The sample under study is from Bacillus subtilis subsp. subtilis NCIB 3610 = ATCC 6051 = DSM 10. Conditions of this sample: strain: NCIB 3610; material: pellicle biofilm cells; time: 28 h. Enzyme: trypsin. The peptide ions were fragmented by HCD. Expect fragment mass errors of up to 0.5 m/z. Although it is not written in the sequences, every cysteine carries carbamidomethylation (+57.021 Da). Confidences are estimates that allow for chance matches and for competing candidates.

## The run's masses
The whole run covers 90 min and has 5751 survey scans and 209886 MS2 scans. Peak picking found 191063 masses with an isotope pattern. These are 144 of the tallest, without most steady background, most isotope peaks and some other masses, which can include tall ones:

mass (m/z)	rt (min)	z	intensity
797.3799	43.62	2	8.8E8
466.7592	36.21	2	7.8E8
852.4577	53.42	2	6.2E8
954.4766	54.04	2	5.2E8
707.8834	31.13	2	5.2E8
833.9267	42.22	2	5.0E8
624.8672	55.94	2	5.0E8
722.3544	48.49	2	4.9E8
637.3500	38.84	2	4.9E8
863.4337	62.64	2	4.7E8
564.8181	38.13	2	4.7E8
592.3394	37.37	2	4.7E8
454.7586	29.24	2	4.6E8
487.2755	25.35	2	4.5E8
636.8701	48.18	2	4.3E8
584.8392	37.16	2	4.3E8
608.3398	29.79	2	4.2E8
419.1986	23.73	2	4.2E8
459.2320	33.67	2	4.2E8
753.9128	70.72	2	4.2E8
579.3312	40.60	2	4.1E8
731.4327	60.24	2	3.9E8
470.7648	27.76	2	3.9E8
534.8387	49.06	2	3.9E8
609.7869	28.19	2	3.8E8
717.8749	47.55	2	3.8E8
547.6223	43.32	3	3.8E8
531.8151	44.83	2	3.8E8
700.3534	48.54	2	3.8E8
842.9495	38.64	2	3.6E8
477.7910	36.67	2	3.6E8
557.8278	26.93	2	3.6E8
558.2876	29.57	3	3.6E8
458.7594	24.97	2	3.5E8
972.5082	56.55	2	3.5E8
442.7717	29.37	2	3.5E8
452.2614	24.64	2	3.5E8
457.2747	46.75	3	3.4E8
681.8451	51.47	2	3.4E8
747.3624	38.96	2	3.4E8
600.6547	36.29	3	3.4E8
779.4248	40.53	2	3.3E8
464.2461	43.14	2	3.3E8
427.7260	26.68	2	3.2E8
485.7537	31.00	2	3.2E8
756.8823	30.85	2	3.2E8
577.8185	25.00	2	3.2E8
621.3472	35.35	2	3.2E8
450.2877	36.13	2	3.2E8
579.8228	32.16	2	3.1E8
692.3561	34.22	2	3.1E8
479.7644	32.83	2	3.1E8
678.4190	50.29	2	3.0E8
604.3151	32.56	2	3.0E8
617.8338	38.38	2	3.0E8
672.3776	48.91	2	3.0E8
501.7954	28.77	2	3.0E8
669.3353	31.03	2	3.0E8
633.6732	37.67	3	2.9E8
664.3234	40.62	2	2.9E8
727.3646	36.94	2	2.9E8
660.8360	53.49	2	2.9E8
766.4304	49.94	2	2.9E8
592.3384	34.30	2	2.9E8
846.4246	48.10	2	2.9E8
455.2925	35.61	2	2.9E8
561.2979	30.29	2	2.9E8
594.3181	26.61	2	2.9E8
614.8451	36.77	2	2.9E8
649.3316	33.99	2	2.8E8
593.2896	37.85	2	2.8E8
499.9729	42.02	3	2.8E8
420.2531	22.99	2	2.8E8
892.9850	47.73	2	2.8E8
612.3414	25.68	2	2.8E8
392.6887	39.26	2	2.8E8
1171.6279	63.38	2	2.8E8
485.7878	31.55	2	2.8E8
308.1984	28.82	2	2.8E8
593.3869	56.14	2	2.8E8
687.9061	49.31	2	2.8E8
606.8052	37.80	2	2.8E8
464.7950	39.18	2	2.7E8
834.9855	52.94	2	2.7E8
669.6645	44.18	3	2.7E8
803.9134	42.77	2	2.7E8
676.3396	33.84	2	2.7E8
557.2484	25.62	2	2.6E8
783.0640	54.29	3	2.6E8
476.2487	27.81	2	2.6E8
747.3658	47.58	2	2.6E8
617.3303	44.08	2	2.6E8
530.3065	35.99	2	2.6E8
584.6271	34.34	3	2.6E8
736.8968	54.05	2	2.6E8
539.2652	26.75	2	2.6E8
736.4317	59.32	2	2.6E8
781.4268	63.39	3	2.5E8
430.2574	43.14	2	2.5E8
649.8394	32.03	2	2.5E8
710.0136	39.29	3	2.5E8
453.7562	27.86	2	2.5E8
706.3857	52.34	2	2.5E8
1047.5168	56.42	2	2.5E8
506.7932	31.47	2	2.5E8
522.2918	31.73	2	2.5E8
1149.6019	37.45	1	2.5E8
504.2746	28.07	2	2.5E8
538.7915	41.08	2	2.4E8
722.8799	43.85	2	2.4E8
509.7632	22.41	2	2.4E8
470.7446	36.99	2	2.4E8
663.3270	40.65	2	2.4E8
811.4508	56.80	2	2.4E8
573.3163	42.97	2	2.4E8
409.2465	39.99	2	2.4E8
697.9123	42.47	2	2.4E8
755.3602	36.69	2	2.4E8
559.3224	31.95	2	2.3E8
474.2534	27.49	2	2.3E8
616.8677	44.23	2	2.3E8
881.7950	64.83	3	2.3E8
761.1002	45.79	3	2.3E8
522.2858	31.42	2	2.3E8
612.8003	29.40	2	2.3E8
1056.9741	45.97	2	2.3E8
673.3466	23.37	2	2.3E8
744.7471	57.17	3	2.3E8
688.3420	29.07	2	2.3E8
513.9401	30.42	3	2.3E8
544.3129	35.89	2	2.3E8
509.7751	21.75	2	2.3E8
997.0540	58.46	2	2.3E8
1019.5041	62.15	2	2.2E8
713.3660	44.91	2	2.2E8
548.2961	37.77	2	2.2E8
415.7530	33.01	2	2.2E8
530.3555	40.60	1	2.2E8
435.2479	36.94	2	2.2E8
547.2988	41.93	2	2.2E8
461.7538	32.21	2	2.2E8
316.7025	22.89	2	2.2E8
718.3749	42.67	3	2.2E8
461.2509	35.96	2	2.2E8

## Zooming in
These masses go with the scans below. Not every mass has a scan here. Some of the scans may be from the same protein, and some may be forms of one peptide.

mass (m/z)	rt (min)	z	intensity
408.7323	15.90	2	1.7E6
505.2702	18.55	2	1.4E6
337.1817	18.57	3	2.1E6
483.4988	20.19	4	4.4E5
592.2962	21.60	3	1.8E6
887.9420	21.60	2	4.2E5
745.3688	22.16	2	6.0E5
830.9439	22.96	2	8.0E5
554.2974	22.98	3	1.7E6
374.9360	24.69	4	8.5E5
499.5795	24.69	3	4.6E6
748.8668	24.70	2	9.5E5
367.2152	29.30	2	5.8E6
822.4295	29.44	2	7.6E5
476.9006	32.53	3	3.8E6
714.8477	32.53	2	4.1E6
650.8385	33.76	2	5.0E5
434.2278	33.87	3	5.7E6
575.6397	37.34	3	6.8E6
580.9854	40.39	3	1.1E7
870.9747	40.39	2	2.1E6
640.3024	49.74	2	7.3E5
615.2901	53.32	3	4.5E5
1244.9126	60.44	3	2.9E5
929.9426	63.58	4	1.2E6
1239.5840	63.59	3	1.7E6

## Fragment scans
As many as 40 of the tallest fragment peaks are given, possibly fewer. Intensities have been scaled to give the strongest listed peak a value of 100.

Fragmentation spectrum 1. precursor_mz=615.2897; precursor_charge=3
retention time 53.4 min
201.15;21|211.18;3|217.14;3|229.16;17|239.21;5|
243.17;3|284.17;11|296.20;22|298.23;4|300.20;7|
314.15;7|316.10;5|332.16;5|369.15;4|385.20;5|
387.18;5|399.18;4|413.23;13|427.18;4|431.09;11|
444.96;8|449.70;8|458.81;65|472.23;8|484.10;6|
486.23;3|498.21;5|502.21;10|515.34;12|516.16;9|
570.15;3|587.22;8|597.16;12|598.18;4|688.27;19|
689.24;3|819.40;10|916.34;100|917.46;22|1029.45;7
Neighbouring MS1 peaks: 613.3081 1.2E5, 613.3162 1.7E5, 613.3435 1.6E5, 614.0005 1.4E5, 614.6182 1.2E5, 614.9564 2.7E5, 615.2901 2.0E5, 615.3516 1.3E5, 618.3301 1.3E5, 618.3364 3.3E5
Fragment matches: no ion series assigned
Match: no peptide assigned

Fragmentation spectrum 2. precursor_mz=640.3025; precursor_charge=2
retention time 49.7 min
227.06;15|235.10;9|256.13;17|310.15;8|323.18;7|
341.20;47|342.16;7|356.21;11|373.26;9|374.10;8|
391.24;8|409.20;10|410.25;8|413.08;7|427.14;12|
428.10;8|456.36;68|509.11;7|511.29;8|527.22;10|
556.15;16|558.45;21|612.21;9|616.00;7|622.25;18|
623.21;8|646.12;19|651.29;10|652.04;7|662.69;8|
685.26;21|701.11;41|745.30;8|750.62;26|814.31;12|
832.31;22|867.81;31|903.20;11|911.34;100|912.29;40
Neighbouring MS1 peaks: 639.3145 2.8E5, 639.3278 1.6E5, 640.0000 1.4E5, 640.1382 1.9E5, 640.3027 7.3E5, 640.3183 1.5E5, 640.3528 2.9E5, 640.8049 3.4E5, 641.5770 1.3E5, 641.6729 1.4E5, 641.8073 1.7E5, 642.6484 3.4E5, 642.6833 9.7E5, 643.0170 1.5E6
Fragment matches:
- 409.20: y3
- 556.15: y4
- 685.26: y5
- 814.31: y6
- 911.34: y7
- 456.36: y7(2+)
- 256.13: b3
- 391.24: y3-H2O
- 341.20: a4
- 912.29: y7 iso1
Match: (pyro)-QSGIPEEFSFR (99%)
Protein: Putative ring-cleaving dioxygenase MhqA (mhqA, O34689)

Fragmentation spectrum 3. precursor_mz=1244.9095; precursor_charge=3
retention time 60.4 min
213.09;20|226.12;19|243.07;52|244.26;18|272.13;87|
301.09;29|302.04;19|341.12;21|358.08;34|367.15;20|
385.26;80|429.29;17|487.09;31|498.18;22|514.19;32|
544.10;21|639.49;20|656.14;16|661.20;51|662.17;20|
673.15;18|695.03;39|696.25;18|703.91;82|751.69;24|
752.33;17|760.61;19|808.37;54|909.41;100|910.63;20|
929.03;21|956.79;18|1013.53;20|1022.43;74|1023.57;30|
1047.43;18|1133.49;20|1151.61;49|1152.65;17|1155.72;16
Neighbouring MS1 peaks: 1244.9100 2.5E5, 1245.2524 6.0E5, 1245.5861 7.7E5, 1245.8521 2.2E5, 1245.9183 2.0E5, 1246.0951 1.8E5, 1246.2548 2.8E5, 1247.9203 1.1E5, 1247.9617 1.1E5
Fragment matches:
- 272.13: y2
- 385.26: y3
- 514.19: y4
- 661.20: y5
- 808.37: y6
- 909.41: y7
- 1022.43: y8
- 703.91: y12(2+)
- 301.09: b3
- 429.29: b4
- 544.10: b5
- 673.15: b6
- 367.15: y3-H2O
- 1133.49: y9-H2O
- 656.14: b6-NH3
- 752.33: b7-H2O
- 1151.61: y9 or y20(2+)
- 662.17: y5 iso1
- 1023.57: y8 iso1
Match: SVNQDEPTM(ox)YHLFYGDEVANPGTELTFFEIPR (90%)
Protein: Putative ring-cleaving dioxygenase MhqA (mhqA, O34689)

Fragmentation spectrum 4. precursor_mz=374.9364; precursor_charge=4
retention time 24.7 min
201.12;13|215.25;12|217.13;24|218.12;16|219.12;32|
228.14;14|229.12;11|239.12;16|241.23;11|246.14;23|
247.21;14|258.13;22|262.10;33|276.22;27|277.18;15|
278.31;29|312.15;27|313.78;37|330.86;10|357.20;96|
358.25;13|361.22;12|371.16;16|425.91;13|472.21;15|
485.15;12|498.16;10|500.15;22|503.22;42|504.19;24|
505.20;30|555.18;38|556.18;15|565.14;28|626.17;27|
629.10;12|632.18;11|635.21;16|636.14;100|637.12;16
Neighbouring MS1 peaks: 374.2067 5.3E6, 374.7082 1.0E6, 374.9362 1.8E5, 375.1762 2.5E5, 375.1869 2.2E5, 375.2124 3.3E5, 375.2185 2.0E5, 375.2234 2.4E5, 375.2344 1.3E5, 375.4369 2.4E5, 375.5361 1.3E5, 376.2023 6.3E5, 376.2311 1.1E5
Fragment matches:
- 312.15: y2
- 498.16: y3
- 555.18: y4
- 626.17: y5
- 313.78: y5(2+)
- 371.16: b3
- 228.14: a2
- 472.21: a4 or b8(2+)
- 500.15: b4 or b9(2+)
- 556.18: y4 iso1
Match: VRDEEELAGWHR (99%)
Protein: Putative ring-cleaving dioxygenase MhqA (mhqA, O34689)

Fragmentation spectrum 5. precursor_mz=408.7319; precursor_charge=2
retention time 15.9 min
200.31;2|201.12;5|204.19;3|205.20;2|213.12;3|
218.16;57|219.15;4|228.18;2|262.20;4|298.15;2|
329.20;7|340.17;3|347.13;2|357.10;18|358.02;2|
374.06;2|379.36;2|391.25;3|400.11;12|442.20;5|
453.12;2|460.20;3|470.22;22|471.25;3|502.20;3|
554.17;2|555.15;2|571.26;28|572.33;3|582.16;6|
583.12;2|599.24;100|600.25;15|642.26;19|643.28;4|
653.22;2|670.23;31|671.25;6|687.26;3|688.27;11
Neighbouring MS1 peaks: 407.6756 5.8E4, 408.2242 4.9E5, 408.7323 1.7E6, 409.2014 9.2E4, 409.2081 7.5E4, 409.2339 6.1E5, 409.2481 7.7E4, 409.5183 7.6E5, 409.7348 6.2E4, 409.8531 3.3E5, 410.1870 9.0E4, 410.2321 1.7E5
Fragment matches:
- 218.16: y2
- 347.13: y3
- 460.20: y4
- 228.18: b2
- 357.10: b3
- 470.22: b4
- 599.24: b5
- 670.23: b6
- 201.12: y2-NH3
- 340.17: b3-NH3
- 453.12: b4-NH3
- 582.16: b5-NH3
- 653.22: b6-NH3
- 571.26: y5-H2O or a5
- 642.26: y6-H2O or a6
- 358.02: b3 iso1
- 471.25: b4 iso1
- 583.12: b5-NH3 iso1
- 600.25: b5 iso1
- 671.25: b6 iso1
Match: RAEIEAK (99%)
Protein: Putative ring-cleaving dioxygenase MhqA (mhqA, O34689)

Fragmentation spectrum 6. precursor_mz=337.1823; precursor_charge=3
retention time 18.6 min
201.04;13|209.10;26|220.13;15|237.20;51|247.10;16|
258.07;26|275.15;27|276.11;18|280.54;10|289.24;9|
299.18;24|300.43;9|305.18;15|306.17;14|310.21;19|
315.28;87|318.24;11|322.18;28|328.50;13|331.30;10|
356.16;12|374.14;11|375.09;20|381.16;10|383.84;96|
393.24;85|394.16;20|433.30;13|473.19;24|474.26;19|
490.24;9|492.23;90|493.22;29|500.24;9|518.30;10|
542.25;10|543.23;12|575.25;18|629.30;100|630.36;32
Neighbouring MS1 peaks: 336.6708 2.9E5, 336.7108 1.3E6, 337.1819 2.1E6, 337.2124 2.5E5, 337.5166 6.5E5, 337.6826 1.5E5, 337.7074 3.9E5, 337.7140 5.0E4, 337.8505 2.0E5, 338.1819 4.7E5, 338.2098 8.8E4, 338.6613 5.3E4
Fragment matches:
- 322.18: y2
- 393.24: y3
- 492.23: y4
- 629.30: y5
- 315.28: y5(2+)
- 383.84: y6(2+)
- 433.30: y7(2+)
- 381.16: b4
- 518.30: b5
- 305.18: y2-NH3
- 331.30: parent-H2O(3+)
- 394.16: y3 iso1
- 493.22: y4 iso1
- 630.36: y5 iso1
Match: GSVHHVAFR (99%)
Protein: Putative ring-cleaving dioxygenase MhqA (mhqA, O34689)

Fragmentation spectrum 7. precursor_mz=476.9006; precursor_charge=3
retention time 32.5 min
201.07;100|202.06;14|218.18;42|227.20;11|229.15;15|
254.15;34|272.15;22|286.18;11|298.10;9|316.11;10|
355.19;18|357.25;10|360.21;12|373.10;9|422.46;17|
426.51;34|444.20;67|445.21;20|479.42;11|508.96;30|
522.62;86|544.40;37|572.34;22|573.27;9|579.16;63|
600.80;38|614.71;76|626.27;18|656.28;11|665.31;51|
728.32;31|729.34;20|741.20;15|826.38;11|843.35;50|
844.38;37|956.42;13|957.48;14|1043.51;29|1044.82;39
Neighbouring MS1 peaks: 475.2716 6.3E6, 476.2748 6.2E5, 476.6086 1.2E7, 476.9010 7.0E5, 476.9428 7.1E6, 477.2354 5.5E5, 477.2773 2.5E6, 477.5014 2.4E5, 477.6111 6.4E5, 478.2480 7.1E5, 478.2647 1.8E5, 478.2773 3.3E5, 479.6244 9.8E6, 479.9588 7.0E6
Fragment matches:
- 360.21: y3
- 626.27: y5
- 741.20: y6
- 508.96: y8(2+)
- 544.40: y9(2+)
- 600.80: y10(2+)
- 229.15: b2
- 286.18: y2-NH3
- 201.07: a2
Match: DILAFQDHEGQR (99%)
Protein: Putative ring-cleaving dioxygenase MhqA (mhqA, O34689)

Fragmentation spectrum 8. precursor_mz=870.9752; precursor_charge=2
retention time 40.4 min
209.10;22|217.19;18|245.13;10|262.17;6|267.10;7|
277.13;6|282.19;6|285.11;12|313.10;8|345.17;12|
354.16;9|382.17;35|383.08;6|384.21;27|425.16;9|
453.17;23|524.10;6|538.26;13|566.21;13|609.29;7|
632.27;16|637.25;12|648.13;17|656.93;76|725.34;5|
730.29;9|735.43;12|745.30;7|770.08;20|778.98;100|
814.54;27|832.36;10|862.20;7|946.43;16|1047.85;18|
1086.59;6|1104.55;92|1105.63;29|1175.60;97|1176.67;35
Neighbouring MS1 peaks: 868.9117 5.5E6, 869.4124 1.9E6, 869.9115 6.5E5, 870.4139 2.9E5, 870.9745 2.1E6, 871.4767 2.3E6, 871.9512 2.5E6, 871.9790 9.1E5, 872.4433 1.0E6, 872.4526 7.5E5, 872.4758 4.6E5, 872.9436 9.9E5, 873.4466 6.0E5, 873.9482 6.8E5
Fragment matches:
- 345.17: y3
- 632.27: y6
- 745.30: y7
- 832.36: y8
- 946.43: y9
- 524.10: y10(2+)
- 1104.55: y11
- 1175.60: y12
- 656.93: y13(2+)
- 730.29: y14(2+)
- 778.98: y15(2+)
- 814.54: y16(2+)
- 282.19: b3
- 566.21: b5
- 637.25: b6
- 1086.59: y11-H2O
- 538.26: a5
- 609.29: a6
- 1105.63: y11 iso1
- 1176.67: y12 iso1
Match: IAPFHAGTNSISSIGLR (99%)
Protein: Putative ring-cleaving dioxygenase MhqA (mhqA, O34689)

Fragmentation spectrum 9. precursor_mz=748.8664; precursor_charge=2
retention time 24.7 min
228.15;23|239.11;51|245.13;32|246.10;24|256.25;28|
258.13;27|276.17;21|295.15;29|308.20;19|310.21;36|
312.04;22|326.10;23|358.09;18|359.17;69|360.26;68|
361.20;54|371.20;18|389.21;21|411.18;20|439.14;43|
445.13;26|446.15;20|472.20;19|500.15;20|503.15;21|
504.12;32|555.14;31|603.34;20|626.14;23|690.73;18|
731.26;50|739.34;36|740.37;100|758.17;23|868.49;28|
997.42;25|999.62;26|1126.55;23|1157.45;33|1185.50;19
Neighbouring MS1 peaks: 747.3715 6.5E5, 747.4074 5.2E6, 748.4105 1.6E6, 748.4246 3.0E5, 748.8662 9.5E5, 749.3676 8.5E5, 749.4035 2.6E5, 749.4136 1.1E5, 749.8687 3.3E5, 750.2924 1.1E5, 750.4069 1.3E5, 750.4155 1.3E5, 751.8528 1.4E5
The same neutral mass as scan 4, in a different charge state and at about the same time. Shared peaks include that scan's b3, y2, y4 and y5.
Fragment matches:
- 312.04: y2
- 555.14: y4
- 626.14: y5
- 739.34: y6
- 868.49: y7
- 997.42: y8
- 1126.55: y9
- 256.25: b2
- 371.20: b3
- 500.15: b4
- 758.17: b6
- 999.62: b9
- 1185.50: b10
- 295.15: y2-NH3
- 239.11: b2-NH3
- 228.15: a2
- 472.20: a4
Match: VRDEEELAGWHR (99%)
Protein: Putative ring-cleaving dioxygenase MhqA (mhqA, O34689)

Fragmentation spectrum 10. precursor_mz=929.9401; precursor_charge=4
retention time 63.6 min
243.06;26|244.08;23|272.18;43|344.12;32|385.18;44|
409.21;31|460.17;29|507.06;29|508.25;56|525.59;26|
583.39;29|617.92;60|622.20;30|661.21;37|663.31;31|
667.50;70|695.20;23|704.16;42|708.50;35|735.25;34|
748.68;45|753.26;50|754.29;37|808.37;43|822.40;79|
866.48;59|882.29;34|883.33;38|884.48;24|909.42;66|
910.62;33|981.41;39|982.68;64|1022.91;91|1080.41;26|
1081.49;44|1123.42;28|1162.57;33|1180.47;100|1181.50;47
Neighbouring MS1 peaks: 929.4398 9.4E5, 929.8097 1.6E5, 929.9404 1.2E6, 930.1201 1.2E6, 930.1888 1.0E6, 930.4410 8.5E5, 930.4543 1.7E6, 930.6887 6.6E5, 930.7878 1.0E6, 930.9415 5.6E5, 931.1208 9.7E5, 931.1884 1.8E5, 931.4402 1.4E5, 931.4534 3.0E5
Compared with scan 3, the neutral mass is about 15.98 Da lighter. Recurring here: that scan's y2, y3, y5, y6 and y7.
Fragment matches:
- 272.18: y2
- 385.18: y3
- 661.21: y5
- 808.37: y6
- 909.42: y7
- 583.39: b10(2+)
- 708.50: b12(2+)
- 753.26: b7-NH3
Match: SVNQDEPTMYHLFYGDEVANPGTELTFFEIPR (90%)
Protein: Putative ring-cleaving dioxygenase MhqA (mhqA, O34689)

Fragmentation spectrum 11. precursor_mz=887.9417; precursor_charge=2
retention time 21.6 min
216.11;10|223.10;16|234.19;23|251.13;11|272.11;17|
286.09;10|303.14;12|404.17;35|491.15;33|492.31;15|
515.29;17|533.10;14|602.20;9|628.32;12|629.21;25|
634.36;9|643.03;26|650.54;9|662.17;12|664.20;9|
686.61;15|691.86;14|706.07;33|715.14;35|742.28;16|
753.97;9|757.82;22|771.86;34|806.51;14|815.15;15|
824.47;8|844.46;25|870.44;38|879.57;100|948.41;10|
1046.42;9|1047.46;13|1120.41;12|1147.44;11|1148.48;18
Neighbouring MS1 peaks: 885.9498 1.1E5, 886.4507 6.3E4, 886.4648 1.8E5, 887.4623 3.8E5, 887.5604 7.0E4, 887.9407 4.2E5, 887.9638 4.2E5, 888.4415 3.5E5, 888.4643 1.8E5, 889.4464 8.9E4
Fragment matches:
- 234.19: y2
- 404.17: y4
- 491.15: y5
- 628.32: y6
- 286.09: b2
- 1046.42: b8
- 1147.44: b9
- 643.03: b10(2+)
- 715.14: b12(2+)
- 771.86: b13(2+)
- 216.11: y2-H2O
- 492.31: y5 iso1
Match: ERFEEQQVTHSGISK (99%)
Protein: Putative ring-cleaving dioxygenase MhqA (mhqA, O34689)

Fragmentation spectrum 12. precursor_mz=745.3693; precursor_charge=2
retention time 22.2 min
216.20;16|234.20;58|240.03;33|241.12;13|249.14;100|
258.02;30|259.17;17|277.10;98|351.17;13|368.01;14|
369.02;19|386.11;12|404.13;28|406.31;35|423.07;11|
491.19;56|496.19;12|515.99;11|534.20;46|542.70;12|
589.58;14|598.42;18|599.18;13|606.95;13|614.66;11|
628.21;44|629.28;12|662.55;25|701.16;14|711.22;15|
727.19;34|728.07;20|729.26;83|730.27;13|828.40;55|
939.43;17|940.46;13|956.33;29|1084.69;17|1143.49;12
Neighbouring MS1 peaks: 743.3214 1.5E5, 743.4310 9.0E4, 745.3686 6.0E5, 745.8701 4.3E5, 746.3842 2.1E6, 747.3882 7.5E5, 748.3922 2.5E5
Relative to scan 11, this peptide measures about 285.14 Da lighter. Recurring here: that scan's y2, y4, y5 and y6.
Fragment matches:
- 234.20: y2
- 404.13: y4
- 491.19: y5
- 628.21: y6
- 729.26: y7
- 828.40: y8
- 956.33: y9
- 1084.69: y10
- 542.70: y10(2+)
- 277.10: b2
- 406.31: b3
- 534.20: b4
- 1143.49: b10
- 386.11: y4-H2O
- 939.43: y9-NH3
- 598.42: y11-H2O(2+)
- 515.99: b4-H2O
- 249.14: a2
- 629.28: y6 iso1
- 730.27: y7 iso1
- 940.46: y9-NH3 iso1
Match: FEEQQVTHSGISK (99%)
Protein: Putative ring-cleaving dioxygenase MhqA (mhqA, O34689)

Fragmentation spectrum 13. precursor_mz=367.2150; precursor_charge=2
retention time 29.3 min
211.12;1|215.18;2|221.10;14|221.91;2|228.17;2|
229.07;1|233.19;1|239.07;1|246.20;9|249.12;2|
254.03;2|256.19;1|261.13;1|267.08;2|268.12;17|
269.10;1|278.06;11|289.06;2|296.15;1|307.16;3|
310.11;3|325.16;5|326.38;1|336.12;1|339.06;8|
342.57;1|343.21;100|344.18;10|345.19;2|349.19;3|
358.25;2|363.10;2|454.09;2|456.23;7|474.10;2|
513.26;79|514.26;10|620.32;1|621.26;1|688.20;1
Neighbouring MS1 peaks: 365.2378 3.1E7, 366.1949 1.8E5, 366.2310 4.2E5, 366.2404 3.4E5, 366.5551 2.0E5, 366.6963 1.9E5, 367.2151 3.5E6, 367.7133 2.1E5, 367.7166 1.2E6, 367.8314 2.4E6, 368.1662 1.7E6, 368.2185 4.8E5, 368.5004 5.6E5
Fragment matches:
- 246.20: y2
- 343.21: y3
- 456.23: y4
- 513.26: y5
- 221.10: b2
- 278.06: b3
- 228.17: y2-H2O
- 325.16: y3-H2O
- 358.25: parent-H2O(2+)
- 514.26: y5 iso1
Match: GYGLPVK (99%)
Protein: Putative ring-cleaving dioxygenase MhqA (mhqA, O34689)

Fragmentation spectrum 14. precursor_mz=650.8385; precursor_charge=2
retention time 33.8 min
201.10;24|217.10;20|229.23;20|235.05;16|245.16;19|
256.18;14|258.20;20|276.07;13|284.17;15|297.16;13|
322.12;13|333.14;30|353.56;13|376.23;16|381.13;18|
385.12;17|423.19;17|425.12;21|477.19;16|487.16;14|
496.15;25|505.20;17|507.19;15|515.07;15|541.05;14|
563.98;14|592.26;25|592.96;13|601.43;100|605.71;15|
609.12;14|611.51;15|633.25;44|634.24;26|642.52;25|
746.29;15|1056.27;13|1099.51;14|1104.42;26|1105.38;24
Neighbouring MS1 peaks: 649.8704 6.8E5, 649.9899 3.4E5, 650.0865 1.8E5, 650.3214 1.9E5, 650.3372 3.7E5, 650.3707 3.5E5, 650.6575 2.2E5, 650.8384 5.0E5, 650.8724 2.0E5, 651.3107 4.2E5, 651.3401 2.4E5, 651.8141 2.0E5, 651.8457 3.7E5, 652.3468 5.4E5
Fragment matches:
- 333.14: y2
- 496.15: y3
- 633.25: y4
- 746.29: y5
- 1104.42: y9
- 601.43: y10(2+)
Match: VPGTEALHYWK (99%)
Protein: Putative ring-cleaving dioxygenase MhqA (mhqA, O34689)

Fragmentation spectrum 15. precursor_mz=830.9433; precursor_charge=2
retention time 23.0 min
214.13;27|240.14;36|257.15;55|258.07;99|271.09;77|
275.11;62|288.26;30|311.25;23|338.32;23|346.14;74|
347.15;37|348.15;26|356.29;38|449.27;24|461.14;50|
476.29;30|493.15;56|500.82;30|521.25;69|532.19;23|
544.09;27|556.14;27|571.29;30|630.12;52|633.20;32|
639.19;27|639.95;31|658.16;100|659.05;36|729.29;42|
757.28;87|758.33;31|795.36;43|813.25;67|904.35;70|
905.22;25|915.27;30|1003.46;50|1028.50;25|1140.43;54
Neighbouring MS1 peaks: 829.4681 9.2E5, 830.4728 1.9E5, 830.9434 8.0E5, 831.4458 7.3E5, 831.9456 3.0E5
Fragment matches:
- 275.11: y2
- 346.14: y3
- 461.14: y4
- 532.19: y5
- 633.20: y6
- 904.35: y9
- 1003.46: y10
- 1140.43: y11
- 571.29: y11(2+)
- 639.19: y12(2+)
- 214.13: b2
- 271.09: b3
- 521.25: b5
- 658.16: b6
- 757.28: b7
- 915.27: b9
- 1028.50: b10
- 257.15: y2-H2O
- 449.27: b9-H2O(2+)
- 493.15: a5 or y10-H2O(2+)
- 729.29: a7 or y7-NH3
- 659.05: b6 iso1
- 758.33: b7 iso1
- 905.22: y9 iso1
Match: VNGIHHVSALTADAQK (99%)
Protein: Putative ring-cleaving dioxygenase MhqA (mhqA, O34689)

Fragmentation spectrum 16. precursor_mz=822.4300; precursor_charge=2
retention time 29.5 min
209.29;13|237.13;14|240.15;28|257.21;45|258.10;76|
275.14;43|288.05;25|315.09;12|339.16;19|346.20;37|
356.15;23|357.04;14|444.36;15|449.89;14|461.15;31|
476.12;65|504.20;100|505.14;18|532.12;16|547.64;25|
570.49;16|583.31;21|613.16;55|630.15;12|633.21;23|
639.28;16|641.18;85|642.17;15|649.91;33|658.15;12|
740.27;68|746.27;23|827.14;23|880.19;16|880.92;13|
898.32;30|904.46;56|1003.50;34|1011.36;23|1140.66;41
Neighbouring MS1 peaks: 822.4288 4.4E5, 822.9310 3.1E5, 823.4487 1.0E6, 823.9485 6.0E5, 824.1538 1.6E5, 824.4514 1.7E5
Compared with scan 15, the neutral mass is about 17.03 Da lighter. The peaks in common include that scan's y3, y4, y5, y6, y9, y10, y11 and y12(2+). Shifted by that mass: that scan's b5 to 504.20, b6 to 641.18, b7 to 740.27, b9 to 898.32, b10 to 1011.36.
Fragment matches:
- 275.14: y2
- 346.20: y3
- 461.15: y4
- 532.12: y5
- 633.21: y6
- 746.27: y7
- 904.46: y9
- 1003.50: y10
- 1140.66: y11
- 639.28: y12(2+)
- 504.20: b5
- 641.18: b6
- 740.27: b7
- 898.32: b9
- 449.89: b9(2+)
- 1011.36: b10
- 649.91: b13(2+)
- 258.10: y2-NH3
- 237.13: b3-NH3
- 339.16: a4
- 505.14: b5 iso1
- 642.17: b6 iso1
Match: VN(-nh3)GIHHVSALTADAQK (70%)
Protein: Putative ring-cleaving dioxygenase MhqA (mhqA, O34689), if the peptide is right

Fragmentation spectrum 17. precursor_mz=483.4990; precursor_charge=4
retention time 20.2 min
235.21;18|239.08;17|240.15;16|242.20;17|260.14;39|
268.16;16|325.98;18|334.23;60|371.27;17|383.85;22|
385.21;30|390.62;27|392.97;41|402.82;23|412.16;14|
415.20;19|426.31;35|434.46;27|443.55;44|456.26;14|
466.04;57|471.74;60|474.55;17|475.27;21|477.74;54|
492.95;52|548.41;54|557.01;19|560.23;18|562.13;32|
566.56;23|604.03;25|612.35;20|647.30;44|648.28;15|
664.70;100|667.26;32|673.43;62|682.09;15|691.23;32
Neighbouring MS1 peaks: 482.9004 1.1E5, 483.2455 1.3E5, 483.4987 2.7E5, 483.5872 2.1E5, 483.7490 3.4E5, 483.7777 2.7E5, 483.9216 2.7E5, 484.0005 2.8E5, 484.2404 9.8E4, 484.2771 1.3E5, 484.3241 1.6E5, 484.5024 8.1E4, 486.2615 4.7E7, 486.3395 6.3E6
Fragment matches:
- 560.23: y5
- 647.30: y6
- 443.55: y8(2+)
- 492.95: y9(2+)
- 557.01: y10(2+)
- 562.13: b4
- 691.23: b5
- 268.16: b2-H2O
- 415.20: b3-H2O
- 648.28: y6 iso1
Match: ERFEEQQVTHSGISKR (99%)
Protein: Putative ring-cleaving dioxygenase MhqA (mhqA, O34689)

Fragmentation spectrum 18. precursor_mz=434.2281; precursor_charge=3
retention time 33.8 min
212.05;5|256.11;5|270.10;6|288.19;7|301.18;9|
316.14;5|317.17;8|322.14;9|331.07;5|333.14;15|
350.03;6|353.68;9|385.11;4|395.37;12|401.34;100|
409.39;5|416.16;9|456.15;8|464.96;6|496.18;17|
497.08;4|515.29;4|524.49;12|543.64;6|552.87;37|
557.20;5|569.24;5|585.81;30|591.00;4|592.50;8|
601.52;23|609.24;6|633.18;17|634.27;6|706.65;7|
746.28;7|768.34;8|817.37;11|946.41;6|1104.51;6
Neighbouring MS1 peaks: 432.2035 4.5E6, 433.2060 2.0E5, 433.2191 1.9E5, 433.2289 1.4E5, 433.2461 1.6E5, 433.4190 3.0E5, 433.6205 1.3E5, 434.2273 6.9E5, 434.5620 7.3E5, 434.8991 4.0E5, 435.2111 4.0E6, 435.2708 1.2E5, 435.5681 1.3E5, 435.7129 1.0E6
Same neutral mass as scan 14, at another charge and at about the same time. Recurring here: scan 14's y2, y3, y4, y5, y9 and y10(2+).
Fragment matches:
- 333.14: y2
- 496.18: y3
- 633.18: y4
- 317.17: y4(2+)
- 746.28: y5
- 817.37: y6
- 409.39: y6(2+)
- 946.41: y7
- 524.49: y8(2+)
- 1104.51: y9
- 552.87: y9(2+)
- 601.52: y10(2+)
- 401.34: y10(3+)
- 515.29: y8-H2O(2+)
- 497.08: y3 iso1
- 634.27: y4 iso1
Match: VPGTEALHYWK (99%)
Protein: Putative ring-cleaving dioxygenase MhqA (mhqA, O34689)

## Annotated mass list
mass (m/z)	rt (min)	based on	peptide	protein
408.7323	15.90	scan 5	RAEIEAK	mhqA
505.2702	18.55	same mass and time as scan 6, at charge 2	GSVHHVAFR	mhqA
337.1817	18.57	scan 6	GSVHHVAFR	mhqA
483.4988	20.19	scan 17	ERFEEQQVTHSGISKR	mhqA
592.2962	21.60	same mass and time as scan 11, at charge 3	ERFEEQQVTHSGISK	mhqA
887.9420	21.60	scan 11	ERFEEQQVTHSGISK	mhqA
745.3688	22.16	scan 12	FEEQQVTHSGISK	mhqA
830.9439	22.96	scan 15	VNGIHHVSALTADAQK	mhqA
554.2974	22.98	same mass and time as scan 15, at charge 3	VNGIHHVSALTADAQK	mhqA
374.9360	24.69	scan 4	VRDEEELAGWHR	mhqA
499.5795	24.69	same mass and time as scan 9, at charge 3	VRDEEELAGWHR	mhqA
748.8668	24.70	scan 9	VRDEEELAGWHR	mhqA
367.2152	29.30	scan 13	GYGLPVK	mhqA
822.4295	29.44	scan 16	VN(-nh3)GIHHVSALTADAQK (uncertain)	mhqA, if the peptide is right
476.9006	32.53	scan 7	DILAFQDHEGQR	mhqA
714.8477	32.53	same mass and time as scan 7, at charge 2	DILAFQDHEGQR	mhqA
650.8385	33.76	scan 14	VPGTEALHYWK	mhqA
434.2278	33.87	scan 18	VPGTEALHYWK	mhqA
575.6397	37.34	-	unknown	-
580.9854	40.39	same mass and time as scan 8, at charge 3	IAPFHAGTNSISSIGLR	mhqA
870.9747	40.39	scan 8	IAPFHAGTNSISSIGLR	mhqA
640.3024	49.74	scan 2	(pyro)-QSGIPEEFSFR	mhqA
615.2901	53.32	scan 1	unknown	-
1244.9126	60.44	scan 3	SVNQDEPTM(ox)YHLFYGDEVANPGTELTFFEIPR	mhqA
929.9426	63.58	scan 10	SVNQDEPTMYHLFYGDEVANPGTELTFFEIPR	mhqA
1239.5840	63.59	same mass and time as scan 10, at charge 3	SVNQDEPTMYHLFYGDEVANPGTELTFFEIPR	mhqA

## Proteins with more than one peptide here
- Scans 2, 3, 4, 5, 6, 7, 8, 9, 10, 11, 12, 13, 14, 15, 17 and 18: 13 peptides of Putative ring-cleaving dioxygenase MhqA (mhqA, O34689). These scans cover residues 3-18, 35-110, 114-125, 136-153, 222-242 and 305-311 of its 316 residues. Scan 16 may belong here too.